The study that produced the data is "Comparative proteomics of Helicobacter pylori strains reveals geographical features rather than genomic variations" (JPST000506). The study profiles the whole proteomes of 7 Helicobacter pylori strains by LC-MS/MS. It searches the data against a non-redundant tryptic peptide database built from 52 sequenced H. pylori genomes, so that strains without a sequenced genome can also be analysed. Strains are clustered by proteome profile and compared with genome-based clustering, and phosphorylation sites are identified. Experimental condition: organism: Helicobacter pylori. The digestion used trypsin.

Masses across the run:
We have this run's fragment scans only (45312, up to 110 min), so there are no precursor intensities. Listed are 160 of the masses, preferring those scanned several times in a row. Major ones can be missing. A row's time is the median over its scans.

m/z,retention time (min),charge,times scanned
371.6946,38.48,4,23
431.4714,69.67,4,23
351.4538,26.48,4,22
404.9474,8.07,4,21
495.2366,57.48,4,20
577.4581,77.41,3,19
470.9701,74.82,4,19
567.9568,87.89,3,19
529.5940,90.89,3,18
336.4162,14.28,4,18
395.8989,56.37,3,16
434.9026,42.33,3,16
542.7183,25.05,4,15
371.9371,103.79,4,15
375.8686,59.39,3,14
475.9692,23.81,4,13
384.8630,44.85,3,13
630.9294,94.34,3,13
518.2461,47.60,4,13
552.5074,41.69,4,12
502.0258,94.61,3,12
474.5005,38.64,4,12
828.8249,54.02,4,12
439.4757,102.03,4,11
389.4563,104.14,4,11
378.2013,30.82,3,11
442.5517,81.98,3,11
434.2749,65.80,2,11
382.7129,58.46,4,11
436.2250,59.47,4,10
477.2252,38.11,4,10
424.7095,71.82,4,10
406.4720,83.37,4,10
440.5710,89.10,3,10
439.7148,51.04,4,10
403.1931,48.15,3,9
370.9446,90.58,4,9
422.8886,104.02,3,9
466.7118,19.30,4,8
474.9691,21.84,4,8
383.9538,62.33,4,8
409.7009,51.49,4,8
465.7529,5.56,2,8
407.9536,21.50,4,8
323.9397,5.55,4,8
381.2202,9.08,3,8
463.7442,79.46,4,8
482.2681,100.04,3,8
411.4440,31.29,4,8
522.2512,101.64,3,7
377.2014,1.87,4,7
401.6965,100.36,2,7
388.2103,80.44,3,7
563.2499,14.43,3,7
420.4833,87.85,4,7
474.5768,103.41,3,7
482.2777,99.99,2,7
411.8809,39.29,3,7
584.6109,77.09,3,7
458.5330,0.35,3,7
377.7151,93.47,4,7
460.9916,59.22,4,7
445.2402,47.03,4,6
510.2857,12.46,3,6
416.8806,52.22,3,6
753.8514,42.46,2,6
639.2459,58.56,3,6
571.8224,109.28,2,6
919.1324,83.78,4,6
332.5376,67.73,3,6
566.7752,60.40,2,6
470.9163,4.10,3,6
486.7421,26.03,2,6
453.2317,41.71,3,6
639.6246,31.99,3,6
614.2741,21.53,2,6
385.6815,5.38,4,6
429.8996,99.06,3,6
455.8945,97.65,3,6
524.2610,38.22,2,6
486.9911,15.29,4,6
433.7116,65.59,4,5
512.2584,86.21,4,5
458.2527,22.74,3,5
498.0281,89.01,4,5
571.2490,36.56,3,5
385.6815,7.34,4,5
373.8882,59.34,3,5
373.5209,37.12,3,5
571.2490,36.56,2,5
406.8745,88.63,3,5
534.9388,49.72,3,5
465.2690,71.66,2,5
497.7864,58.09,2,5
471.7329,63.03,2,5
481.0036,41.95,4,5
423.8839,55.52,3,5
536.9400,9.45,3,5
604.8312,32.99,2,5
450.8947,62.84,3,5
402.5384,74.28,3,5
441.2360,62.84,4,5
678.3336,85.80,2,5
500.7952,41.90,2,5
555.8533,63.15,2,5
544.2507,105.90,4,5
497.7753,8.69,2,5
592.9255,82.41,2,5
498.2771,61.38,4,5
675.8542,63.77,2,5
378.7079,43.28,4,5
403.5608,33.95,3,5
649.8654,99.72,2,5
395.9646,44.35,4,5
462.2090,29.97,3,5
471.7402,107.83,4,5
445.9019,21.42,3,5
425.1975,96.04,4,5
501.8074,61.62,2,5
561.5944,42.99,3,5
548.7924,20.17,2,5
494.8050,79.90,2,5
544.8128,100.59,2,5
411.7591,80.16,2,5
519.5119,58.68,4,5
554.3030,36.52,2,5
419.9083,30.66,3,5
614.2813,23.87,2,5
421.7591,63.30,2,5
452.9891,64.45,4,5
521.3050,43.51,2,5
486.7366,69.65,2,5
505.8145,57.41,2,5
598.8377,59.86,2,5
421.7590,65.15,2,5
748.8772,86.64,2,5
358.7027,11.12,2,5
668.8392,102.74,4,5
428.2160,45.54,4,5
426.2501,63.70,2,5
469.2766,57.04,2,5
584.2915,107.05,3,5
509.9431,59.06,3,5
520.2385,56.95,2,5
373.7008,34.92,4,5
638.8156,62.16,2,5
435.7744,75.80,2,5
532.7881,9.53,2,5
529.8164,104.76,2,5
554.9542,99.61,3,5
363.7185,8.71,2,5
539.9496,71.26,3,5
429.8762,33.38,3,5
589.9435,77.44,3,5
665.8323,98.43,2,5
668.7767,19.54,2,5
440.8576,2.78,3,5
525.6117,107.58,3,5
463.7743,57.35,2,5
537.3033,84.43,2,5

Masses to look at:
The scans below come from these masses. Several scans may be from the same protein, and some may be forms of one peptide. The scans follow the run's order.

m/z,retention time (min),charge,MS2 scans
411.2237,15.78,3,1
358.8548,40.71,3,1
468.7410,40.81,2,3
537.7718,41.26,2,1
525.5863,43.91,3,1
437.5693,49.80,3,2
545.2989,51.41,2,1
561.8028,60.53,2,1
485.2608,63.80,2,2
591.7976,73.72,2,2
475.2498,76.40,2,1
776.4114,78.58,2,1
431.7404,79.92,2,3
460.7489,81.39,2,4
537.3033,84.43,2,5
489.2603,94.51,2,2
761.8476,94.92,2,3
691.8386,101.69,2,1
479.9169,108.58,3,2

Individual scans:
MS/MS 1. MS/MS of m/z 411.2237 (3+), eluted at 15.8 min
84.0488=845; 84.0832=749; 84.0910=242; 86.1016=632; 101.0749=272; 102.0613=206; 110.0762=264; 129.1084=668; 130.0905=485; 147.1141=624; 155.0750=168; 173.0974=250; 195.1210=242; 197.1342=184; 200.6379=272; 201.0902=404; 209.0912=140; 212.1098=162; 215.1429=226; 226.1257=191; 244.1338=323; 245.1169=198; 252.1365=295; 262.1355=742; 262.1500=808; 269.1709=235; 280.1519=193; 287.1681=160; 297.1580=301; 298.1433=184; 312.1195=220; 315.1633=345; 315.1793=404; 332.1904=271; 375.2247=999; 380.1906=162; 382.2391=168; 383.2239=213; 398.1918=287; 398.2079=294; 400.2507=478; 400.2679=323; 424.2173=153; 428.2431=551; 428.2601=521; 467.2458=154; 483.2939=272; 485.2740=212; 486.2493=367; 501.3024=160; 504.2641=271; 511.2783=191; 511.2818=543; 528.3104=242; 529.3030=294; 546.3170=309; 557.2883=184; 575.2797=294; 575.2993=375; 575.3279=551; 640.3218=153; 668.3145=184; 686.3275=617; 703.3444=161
Peptide call: KGEITQAELDK (confidence 99%)
Fragment ions: y1 at 147.11; y2-H2O at 244.13; y2-NH3 at 245.12; y2 at 262.14; a3 at 287.17; b3-H2O at 297.16; b3-NH3 at 298.14; b3 at 315.16; y3 at 375.22; a4 at 400.25; b4 at 428.24; y4-H2O at 486.25; a5 at 501.30; y4 at 504.26; b5-H2O at 511.28; b5 at 529.30; y5-H2O at 557.29; y5 at 575.30; b6-NH3 at 640.32; y6-NH3 at 686.33; y6 at 703.34

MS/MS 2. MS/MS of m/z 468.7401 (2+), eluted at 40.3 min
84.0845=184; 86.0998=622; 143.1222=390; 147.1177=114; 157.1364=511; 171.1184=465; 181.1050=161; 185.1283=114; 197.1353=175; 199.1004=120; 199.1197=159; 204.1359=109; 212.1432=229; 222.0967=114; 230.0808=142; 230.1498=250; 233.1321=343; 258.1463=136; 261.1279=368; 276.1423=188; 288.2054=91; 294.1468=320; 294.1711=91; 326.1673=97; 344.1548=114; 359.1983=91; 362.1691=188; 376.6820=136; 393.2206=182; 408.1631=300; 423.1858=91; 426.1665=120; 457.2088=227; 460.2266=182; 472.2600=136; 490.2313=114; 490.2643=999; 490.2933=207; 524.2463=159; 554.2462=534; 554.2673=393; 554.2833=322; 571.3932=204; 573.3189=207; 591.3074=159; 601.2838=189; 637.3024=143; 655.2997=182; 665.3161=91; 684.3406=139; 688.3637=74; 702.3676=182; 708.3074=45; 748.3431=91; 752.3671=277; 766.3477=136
Peptide call: AIPTPYM(ox)K (confidence 98%)
Fragment ions: a2 at 157.14; b2 at 185.13; y2-CH4SO at 230.15; y2 at 294.15; int(TPY) at 362.17; y6(2+) at 376.68; y3 at 457.21; precursor-NH3(2+) at 460.23; y4-CH4SO at 490.26; y4 at 554.27; y5-CH4SO at 591.31; y5-H2O at 637.30; y5 at 655.30; y6-CH4SO at 688.36; y6 at 752.37

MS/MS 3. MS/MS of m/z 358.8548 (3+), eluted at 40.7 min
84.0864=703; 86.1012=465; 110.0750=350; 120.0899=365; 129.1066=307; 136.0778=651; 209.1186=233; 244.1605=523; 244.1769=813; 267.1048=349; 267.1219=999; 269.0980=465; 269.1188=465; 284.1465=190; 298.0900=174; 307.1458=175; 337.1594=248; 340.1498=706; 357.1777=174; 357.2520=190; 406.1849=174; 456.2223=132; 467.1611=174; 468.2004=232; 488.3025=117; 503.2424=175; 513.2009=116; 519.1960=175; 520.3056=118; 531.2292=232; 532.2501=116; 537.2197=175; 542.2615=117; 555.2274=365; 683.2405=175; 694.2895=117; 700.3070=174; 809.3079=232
Peptide call: MHAQSYLPK (confidence 85%)
Fragment ions: immonium Y at 136.08; b5-H2O(2+) at 269.12; int(HAQ) at 337.16; b3 at 340.15; y3 at 357.25; b4 at 468.20; y4 at 520.31; b5-H2O at 537.22; b5 at 555.23

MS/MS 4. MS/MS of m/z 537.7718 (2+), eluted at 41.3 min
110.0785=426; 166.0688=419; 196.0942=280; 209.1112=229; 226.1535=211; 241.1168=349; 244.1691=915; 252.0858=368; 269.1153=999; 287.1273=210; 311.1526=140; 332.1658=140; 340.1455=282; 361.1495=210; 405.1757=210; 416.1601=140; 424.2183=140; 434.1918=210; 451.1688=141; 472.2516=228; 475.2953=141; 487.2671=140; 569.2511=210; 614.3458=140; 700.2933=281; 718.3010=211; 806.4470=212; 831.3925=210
Peptide call: MHAQSYLPK (confidence 99%)
Fragment ions: a2 at 241.12; y2 at 244.17; b5-H2O(2+) at 269.12; b3 at 340.15; b4-NH3 at 451.17; y8(2+) at 472.25; b6-H2O at 700.29; b6 at 718.30; y7 at 806.45; b7 at 831.39

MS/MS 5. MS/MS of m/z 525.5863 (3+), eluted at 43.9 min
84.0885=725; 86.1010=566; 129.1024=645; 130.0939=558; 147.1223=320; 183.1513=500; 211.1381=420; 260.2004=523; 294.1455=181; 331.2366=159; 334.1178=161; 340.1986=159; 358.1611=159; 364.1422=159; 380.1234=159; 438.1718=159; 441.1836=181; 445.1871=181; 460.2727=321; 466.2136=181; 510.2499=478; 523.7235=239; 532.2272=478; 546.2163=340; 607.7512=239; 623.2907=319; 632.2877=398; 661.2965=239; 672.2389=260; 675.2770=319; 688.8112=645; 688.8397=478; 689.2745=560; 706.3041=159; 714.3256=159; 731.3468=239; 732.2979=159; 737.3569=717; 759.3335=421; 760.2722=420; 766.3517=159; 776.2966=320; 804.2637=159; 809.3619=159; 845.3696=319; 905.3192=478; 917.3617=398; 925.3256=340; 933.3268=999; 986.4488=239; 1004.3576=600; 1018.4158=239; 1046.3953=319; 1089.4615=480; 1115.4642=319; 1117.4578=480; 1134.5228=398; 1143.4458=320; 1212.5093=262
Peptide call: TPLEDNRC(cam)EEALK (confidence 99%)
Fragment ions: y1-H2O at 129.10; y2 at 260.20; y3 at 331.24; int(LED) at 358.16; y4 at 460.27; y8(2+) at 510.25; y10-H2O(2+) at 623.29; y10(2+) at 632.29; y11(2+) at 688.84; b12-NH3(2+) at 706.30; y6-H2O at 731.35; y12(2+) at 737.36; b8 at 986.45; b9 at 1115.46; y9 at 1134.52

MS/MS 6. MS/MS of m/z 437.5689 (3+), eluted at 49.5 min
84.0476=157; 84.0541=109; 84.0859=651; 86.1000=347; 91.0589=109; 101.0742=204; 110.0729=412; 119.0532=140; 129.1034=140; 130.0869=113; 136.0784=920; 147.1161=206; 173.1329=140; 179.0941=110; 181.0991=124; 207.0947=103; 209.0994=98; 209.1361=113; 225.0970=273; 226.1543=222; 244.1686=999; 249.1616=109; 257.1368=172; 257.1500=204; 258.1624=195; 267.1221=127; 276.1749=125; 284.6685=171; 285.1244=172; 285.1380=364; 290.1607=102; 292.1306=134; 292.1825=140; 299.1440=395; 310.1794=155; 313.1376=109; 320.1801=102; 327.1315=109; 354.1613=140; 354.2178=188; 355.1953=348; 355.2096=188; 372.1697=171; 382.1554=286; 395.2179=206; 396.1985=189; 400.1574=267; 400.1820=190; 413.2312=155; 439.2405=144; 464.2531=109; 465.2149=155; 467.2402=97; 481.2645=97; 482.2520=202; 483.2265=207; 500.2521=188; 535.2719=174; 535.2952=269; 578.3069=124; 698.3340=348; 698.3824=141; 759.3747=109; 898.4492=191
Peptide call: KFHSLYYQPK (confidence 98%)
Fragment ions: immonium L/I at 86.10; immonium H at 110.07; y1-H2O at 129.10; y1-NH3 at 130.09; immonium Y at 136.08; y1 at 147.12; y2 at 244.17; b2-H2O at 258.16; b2 at 276.17; int(FHS-H2O) at 354.16; y3-H2O at 354.22; y3-NH3 at 355.20; int(FHS) at 372.17; b3-H2O at 395.22; b3-NH3 at 396.20; b3 at 413.23; b4-H2O at 482.25; b4-NH3 at 483.23; b4 at 500.25; y4 at 535.30; b6-NH3 at 759.37; y7 at 898.45

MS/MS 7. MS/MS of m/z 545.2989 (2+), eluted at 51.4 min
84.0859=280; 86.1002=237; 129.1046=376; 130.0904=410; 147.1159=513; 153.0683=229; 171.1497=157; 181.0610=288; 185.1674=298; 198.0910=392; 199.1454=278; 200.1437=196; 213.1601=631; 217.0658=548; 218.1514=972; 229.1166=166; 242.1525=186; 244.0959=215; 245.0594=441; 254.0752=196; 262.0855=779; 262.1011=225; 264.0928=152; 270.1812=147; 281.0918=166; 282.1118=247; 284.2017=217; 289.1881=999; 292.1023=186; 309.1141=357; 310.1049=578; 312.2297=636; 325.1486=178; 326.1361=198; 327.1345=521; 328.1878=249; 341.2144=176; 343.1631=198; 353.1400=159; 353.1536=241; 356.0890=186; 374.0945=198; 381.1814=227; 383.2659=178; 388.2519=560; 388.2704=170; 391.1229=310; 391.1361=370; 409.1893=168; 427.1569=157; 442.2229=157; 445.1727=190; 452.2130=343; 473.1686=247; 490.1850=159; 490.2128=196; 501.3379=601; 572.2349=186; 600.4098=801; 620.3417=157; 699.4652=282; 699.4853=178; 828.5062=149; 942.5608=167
Peptide call: M(ox)NEVVIVAAK (confidence 99%)
Fragment ions: y2 at 218.15; b2-NH3 at 245.06; b2 at 262.09; y3 at 289.19; int(VVI) at 312.23; int(NEV-H2O) at 325.15; int(EVV) at 328.19; int(NEV) at 343.16; b3-NH3 at 374.09; int(VIVA) at 383.27; y4 at 388.25; b3 at 391.12; b4-NH3 at 473.17; y5 at 501.34; b5-NH3 at 572.23; y6 at 600.41; y7 at 699.49; y8 at 828.51; y9 at 942.56

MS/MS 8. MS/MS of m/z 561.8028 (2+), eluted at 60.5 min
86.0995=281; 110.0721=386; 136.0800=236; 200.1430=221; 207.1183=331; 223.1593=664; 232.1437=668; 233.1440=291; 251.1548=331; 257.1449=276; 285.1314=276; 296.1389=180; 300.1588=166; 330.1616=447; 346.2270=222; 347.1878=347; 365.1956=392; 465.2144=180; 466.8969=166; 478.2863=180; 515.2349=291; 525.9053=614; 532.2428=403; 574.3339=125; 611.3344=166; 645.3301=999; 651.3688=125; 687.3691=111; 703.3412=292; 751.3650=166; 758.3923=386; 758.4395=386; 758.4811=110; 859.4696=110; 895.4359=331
Peptide call: NLHILQGDGR (confidence 90%)
Fragment ions: immonium L/I at 86.10; immonium H at 110.07; a2 at 200.14; y2 at 232.14; b3-H2O at 347.19; b3 at 365.20; b4 at 478.29; y5 at 532.24; b5-NH3 at 574.33; y6 at 645.33; b7-H2O at 758.44

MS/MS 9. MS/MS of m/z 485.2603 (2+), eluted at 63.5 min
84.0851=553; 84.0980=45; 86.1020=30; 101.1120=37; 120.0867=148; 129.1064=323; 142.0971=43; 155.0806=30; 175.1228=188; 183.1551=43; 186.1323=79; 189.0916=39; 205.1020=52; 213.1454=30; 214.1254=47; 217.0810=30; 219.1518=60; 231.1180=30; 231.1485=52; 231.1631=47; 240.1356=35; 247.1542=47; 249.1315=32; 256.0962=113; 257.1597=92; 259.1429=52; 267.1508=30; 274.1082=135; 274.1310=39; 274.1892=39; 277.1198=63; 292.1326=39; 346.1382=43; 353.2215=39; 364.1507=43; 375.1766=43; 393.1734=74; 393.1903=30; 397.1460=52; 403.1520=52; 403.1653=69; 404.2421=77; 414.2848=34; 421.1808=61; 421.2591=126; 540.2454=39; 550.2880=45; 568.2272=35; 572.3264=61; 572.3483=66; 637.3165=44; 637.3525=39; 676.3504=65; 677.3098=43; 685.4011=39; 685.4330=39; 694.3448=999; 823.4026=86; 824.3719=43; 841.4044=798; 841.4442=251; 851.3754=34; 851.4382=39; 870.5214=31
Peptide call: KFGSEFVR (confidence 99%)
Fragment ions: y2-NH3 at 257.16; b2-NH3 at 259.14; y2 at 274.19; y3 at 421.26; y4 at 550.29; y5 at 637.32; y6-H2O at 676.35; y6-NH3 at 677.31; y6 at 694.34; y7-H2O at 823.40; y7-NH3 at 824.37; y7 at 841.40

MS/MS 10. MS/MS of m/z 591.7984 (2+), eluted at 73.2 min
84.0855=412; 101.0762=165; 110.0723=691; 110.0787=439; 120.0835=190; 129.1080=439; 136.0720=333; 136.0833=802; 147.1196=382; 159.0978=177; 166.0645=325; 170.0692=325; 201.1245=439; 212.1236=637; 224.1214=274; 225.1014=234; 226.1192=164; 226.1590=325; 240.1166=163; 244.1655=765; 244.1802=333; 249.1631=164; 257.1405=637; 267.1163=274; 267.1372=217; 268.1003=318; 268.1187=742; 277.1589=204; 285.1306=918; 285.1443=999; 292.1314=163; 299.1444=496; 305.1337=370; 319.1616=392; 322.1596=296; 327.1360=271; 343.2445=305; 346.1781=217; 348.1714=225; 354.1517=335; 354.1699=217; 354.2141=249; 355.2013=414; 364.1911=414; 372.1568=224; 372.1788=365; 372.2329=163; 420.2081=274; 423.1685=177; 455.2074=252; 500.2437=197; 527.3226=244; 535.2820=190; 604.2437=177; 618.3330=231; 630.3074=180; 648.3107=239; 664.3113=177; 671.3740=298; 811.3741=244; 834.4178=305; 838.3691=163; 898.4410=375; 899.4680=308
Relative to scan 6, this peptide measures about 128.10 Da lighter. The peaks in common include that scan's y2 and y4. Moved by the same mass: that scan's b3 to 285.13 (b2 here).
Peptide call: FHSLYYQPK (confidence 90%)
Fragment ions: immonium H at 110.07; immonium F at 120.08; y2 at 244.17; a2 at 257.14; b2 at 285.13; b3-H2O at 354.15; y3-H2O at 354.21; y3-NH3 at 355.20; y4 at 535.28; b5-H2O at 630.31; b5 at 648.31; b6 at 811.37

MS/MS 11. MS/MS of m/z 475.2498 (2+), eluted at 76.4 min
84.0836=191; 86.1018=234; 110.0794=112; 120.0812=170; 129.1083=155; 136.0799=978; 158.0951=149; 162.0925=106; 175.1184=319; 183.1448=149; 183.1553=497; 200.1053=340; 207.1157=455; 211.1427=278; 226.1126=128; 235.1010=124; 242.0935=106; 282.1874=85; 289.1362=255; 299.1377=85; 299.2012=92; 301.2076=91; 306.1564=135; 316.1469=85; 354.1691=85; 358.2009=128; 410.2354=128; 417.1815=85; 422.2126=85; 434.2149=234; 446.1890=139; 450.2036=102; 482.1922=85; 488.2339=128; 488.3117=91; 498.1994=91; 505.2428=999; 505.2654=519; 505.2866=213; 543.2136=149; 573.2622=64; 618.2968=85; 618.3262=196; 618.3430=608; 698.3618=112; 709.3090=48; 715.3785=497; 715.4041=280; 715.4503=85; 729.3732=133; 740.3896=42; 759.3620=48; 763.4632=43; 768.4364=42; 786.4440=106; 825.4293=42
Peptide call: YAPLAQMR (confidence 99%)
Fragment ions: y1-NH3 at 158.10; y1 at 175.12; a2 at 207.12; y2-NH3 at 289.14; y2 at 306.16; y6(2+) at 358.20; y3 at 434.21; y4-NH3 at 488.23; y5 at 618.34; y6-NH3 at 698.36; y6 at 715.40; y7 at 786.44

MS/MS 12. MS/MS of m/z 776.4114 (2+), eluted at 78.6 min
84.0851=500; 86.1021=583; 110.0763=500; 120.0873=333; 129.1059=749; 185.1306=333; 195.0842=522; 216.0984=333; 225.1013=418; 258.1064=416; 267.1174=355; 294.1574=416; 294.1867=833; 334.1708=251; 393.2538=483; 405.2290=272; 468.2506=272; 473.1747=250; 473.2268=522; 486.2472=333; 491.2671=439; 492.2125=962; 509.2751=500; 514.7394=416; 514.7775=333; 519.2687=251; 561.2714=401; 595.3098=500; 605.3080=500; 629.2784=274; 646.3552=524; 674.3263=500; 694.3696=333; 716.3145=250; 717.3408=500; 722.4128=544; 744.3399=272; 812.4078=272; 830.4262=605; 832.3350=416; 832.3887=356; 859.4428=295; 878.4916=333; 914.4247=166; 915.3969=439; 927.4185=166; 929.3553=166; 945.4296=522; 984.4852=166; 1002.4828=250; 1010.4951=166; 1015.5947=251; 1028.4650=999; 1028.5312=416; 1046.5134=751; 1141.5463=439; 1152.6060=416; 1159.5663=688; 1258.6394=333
Peptide call: IAQSHHGVDTLVFK (confidence 99%)
Fragment ions: b2 at 185.13; int(HGV) at 294.16; y2 at 294.19; y3 at 393.25; b9(2+) at 473.23; b10-H2O(2+) at 514.74; b5-H2O at 519.27; b6 at 674.33; b13-H2O(2+) at 694.37; y6 at 722.41; b8-H2O at 812.41; b8 at 830.43; y8 at 878.49; b10 at 1046.51; y10 at 1152.61; b11 at 1159.57; b12 at 1258.64

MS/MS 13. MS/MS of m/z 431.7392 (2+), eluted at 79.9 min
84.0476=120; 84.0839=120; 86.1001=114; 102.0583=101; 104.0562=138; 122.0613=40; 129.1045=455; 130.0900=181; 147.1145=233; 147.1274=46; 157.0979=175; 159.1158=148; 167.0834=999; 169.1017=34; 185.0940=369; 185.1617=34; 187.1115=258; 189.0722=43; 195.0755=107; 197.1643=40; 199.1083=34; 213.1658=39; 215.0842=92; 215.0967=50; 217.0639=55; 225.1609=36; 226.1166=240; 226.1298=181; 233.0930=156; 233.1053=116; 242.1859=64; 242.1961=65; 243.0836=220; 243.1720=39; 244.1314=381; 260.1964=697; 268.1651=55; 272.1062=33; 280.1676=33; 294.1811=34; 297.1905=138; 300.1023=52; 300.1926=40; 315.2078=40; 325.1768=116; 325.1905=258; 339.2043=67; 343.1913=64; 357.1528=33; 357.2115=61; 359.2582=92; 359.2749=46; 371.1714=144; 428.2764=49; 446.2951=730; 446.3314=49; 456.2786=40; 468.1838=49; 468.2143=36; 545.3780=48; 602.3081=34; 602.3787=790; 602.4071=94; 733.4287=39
Peptide call: EMGVSVLK (confidence 99%)
Fragment ions: y1 at 147.11; a2 at 233.09; y2-H2O at 242.19; b2-H2O at 243.08; y2-NH3 at 243.17; y2 at 260.20; b3-H2O at 300.10; int(SVL) at 300.19; y3 at 359.26; y4 at 446.30; y6 at 602.38; y7 at 733.43

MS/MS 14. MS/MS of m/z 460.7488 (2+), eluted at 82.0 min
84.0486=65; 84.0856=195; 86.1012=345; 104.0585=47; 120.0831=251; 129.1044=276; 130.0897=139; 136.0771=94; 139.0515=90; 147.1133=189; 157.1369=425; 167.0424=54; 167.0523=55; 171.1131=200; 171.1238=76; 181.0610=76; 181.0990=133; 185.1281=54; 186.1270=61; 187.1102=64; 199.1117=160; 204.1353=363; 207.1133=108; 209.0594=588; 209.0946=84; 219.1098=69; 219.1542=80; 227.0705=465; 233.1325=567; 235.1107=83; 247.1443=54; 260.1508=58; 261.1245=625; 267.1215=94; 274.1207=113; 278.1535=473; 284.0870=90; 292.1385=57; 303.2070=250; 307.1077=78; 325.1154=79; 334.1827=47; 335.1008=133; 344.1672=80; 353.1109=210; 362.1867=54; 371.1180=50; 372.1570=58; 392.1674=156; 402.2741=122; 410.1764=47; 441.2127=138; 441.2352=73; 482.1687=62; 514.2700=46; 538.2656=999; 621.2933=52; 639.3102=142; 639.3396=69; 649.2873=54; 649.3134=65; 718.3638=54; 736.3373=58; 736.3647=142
Peptide call: AIPTPYMK (confidence 99%)
Fragment ions: immonium Y at 136.08; y1 at 147.11; b2 at 185.13; y2-NH3 at 261.12; y2 at 278.15; y3 at 441.21; y4 at 538.27; y5-H2O at 621.29; y5 at 639.31; y6-H2O at 718.36; y6 at 736.36

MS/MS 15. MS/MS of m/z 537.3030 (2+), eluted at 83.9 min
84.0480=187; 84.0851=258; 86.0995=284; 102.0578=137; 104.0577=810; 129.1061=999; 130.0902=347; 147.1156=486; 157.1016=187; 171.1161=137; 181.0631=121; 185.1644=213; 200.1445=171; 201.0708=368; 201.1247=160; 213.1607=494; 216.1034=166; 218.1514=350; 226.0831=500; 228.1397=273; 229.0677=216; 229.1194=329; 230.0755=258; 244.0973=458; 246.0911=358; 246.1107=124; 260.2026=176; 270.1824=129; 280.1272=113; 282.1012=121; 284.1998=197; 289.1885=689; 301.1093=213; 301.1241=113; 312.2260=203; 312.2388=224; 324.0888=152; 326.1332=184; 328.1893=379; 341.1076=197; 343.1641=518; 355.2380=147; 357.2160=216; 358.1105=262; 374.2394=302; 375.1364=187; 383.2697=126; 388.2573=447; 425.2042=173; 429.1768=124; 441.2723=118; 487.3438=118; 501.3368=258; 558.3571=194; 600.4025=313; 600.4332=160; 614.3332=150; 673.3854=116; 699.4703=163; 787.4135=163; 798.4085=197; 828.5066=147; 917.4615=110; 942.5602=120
Against scan 7, the neutral mass is about 15.99 Da lighter. The peaks in common include that scan's y2, y3, y4, y5, y6, y7, y8 and y9. Shifted by that mass: that scan's b2 to 246.09, b3 to 375.14.
Peptide call: MNEVVIVAAK (confidence 99%)
Fragment ions: y1 at 147.12; y2-NH3 at 201.12; y2 at 218.15; b2-NH3 at 229.07; b2 at 246.09; int(IVA) at 284.20; y3 at 289.19; int(VVI) at 312.23; int(EVV) at 328.19; int(NEV) at 343.16; b3-NH3 at 358.11; b3 at 375.14; y4 at 388.26; int(EVVI) at 441.27; y5 at 501.34; y6 at 600.40; y7 at 699.47; y8 at 828.51; y9 at 942.56

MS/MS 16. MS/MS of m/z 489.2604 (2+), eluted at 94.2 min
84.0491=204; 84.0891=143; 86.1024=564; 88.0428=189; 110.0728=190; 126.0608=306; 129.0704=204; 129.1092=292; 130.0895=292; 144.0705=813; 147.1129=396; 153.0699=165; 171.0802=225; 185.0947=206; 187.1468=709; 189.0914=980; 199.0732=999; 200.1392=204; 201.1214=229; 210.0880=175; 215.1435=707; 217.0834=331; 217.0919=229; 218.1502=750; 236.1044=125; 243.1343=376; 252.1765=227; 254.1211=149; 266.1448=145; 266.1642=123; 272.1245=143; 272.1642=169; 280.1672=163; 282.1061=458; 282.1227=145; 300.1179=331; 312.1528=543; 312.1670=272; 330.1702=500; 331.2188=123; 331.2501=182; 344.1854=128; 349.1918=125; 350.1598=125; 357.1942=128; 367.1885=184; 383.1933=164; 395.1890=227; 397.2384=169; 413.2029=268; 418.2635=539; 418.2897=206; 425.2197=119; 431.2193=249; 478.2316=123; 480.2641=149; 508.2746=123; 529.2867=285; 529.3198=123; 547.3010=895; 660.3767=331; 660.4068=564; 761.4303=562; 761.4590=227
Peptide call: DTTLESLAK (confidence 50%); DTTIESLAK (confidence 50%)
The I/L forms fit the peaks equally well.
Fragment ions for the leading candidate: y1 at 147.11; b2-H2O at 199.07; y2-H2O at 200.14; y2-NH3 at 201.12; b2 at 217.08; y2 at 218.15; b3-H2O at 300.12; b4-H2O at 413.20; y4 at 418.26; b4 at 431.22; precursor-H2O(2+) at 480.26; y5 at 547.30; y7 at 761.43

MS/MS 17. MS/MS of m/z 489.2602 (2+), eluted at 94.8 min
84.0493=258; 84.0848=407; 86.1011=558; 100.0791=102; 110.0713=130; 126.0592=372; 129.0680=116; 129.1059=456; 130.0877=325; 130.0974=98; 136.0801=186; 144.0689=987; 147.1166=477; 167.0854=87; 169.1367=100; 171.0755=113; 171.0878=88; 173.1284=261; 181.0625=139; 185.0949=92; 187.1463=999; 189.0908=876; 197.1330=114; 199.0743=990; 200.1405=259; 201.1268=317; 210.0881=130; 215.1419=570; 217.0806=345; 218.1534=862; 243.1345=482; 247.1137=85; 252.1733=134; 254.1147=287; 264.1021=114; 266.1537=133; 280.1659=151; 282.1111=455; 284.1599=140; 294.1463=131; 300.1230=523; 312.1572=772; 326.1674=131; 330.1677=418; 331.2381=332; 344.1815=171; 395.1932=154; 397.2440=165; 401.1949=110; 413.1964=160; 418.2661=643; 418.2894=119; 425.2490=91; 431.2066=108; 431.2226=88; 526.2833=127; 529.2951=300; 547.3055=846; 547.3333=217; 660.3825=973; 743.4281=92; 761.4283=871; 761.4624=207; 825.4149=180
Peptide call: DTTLESLAK (confidence 50%); DTTIESLAK (confidence 50%)
The I/L forms fit the peaks equally well.
Fragment ions for the leading candidate: y1-NH3 at 130.09; b2-H2O at 199.07; y2-NH3 at 201.13; b2 at 217.08; y2 at 218.15; b3-H2O at 300.12; int(TLE-H2O) at 326.17; y3 at 331.24; int(TLE) at 344.18; b4-H2O at 413.20; y4 at 418.27; b4 at 431.21; y5-H2O at 529.30; y5 at 547.31; y6 at 660.38; y7-H2O at 743.43; y7 at 761.43

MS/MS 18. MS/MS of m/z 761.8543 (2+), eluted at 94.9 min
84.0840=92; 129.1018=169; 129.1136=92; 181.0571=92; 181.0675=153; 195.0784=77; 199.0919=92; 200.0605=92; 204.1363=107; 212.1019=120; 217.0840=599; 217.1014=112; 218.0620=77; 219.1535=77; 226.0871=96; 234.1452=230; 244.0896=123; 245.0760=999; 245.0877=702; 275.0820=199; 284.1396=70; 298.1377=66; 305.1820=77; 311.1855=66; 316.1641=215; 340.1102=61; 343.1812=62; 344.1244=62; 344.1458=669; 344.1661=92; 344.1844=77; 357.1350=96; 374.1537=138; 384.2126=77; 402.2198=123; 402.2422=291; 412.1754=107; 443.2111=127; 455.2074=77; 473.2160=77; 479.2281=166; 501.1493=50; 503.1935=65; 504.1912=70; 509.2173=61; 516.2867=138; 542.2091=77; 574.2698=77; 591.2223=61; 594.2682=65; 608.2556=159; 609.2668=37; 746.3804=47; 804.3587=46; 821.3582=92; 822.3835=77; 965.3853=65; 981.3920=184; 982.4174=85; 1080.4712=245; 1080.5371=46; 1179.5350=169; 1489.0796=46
Peptide call: DEVVVC(cam)GGVENMSK (confidence 90%)
Fragment ions: y1-H2O at 129.10; a2 at 217.08; y2 at 234.15; b2 at 245.08; int(C(cam)GG) at 275.08; b3 at 344.15; b4 at 443.21; y4 at 479.23; y8-NH3 at 804.36; y10 at 1080.47; y11 at 1179.54

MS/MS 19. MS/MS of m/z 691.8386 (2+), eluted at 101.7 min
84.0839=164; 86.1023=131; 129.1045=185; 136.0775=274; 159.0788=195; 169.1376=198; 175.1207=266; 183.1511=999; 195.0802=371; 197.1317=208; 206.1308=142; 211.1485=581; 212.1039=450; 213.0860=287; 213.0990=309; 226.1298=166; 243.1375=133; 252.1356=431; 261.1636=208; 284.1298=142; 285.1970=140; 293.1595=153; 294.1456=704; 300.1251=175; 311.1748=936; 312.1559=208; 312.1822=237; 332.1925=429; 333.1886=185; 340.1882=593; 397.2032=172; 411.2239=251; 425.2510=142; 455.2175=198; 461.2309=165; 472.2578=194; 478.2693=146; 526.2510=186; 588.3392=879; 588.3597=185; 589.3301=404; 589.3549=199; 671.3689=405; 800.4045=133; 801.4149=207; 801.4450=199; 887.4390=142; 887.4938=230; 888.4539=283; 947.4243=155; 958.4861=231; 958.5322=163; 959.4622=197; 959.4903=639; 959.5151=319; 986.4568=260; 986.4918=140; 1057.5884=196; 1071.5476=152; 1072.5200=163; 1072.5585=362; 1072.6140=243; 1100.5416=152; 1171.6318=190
Peptide call: DAPLEDAPLEANK (confidence 90%)
Fragment ions: a2 at 159.08; y3 at 332.19; b4 at 397.20; y4 at 461.23; b5 at 526.25; y6 at 671.37; y9 at 986.49

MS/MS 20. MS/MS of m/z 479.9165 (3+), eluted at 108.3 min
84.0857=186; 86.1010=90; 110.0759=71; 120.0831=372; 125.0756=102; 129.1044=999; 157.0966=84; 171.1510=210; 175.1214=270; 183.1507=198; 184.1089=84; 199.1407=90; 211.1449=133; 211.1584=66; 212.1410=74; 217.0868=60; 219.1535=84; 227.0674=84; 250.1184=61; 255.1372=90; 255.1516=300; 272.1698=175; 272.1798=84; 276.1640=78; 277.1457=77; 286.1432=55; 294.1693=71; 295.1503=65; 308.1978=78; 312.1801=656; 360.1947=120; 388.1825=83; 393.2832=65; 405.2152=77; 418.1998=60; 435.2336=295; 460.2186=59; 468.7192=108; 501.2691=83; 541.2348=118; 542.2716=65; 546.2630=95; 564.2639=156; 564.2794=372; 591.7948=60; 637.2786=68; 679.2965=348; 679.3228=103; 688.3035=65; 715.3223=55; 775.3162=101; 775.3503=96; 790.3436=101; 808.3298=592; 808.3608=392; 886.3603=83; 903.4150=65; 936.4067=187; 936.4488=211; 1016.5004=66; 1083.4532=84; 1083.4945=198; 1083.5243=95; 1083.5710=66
Peptide call: GVVVFKEDEYPR (confidence 99%)
Fragment ions: immonium F at 120.08; a2 at 129.10; b2 at 157.10; y1 at 175.12; y2 at 272.17; int(FKE) at 405.22; y3 at 435.23; y7-NH3(2+) at 460.22; y7(2+) at 468.72; y4-H2O at 546.26; y4 at 564.28; y9(2+) at 591.79; y5 at 679.30; y6-H2O at 790.34; y6 at 808.36; y7 at 936.45; y8 at 1083.52

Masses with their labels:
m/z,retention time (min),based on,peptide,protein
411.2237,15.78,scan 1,KGEITQAELDK,pqqE
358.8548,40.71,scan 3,MHAQSYLPK,pqqE
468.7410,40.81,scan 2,AIPTPYM(ox)K,pqqE
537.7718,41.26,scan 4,MHAQSYLPK,pqqE
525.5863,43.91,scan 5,TPLEDNRC(cam)EEALK,a variant or close relative of Tetratricopeptide repeat protein (A0A7K1NZZ4)
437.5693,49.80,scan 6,KFHSLYYQPK,pqqE
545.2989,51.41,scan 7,M(ox)NEVVIVAAK,Acetyl-CoA C-acetyltransferase (A0A438XPS7)
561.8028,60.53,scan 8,NLHILQGDGR,trmB
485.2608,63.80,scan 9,KFGSEFVR,rpmA
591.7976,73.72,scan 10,FHSLYYQPK,pqqE
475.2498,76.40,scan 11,YAPLAQMR,Tetratricopeptide repeat protein (A0A7K1NZZ4)
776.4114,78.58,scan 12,IAQSHHGVDTLVFK,flhF
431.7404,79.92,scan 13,EMGVSVLK,a variant or close relative of Acetyl-CoA C-acetyltransferase (A0A438XPS7)
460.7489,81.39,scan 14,AIPTPYMK,pqqE
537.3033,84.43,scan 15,MNEVVIVAAK,Acetyl-CoA C-acetyltransferase (A0A438XPS7)
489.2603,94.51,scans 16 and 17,DTTLESLAK (I or L uncertain),Acetyl-CoA C-acetyltransferase (A0A438XPS7)
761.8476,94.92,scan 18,DEVVVC(cam)GGVENMSK,Acetyl-CoA C-acetyltransferase (A0A438XPS7)
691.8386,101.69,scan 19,DAPLEDAPLEANK,flhF
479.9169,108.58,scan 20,GVVVFKEDEYPR,Acetyl-CoA C-acetyltransferase (A0A438XPS7)

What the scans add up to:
- Scans 1, 2, 3, 4, 6, 10 and 14: 5 peptides of Zinc protease PqqE (pqqE, O25656). These scans cover residues 24-32, 206-215, 248-255 and 364-374 of its 444 residues.
- Scans 5 and 11: 2 peptides of Tetratricopeptide repeat protein (F7218_03780, A0A7K1NZZ4) or of its close relatives.
- Scans 7, 13, 15, 16, 17, 18 and 20: 5 peptides of Acetyl-CoA C-acetyltransferase (EC518_04185, A0A438XPS7) or of its close relatives.
- Scans 12 and 19: 2 peptides of Flagellar biosynthesis protein FlhF (flhF, O25679). These scans cover residues 18-31 and 116-128 of its 459 residues.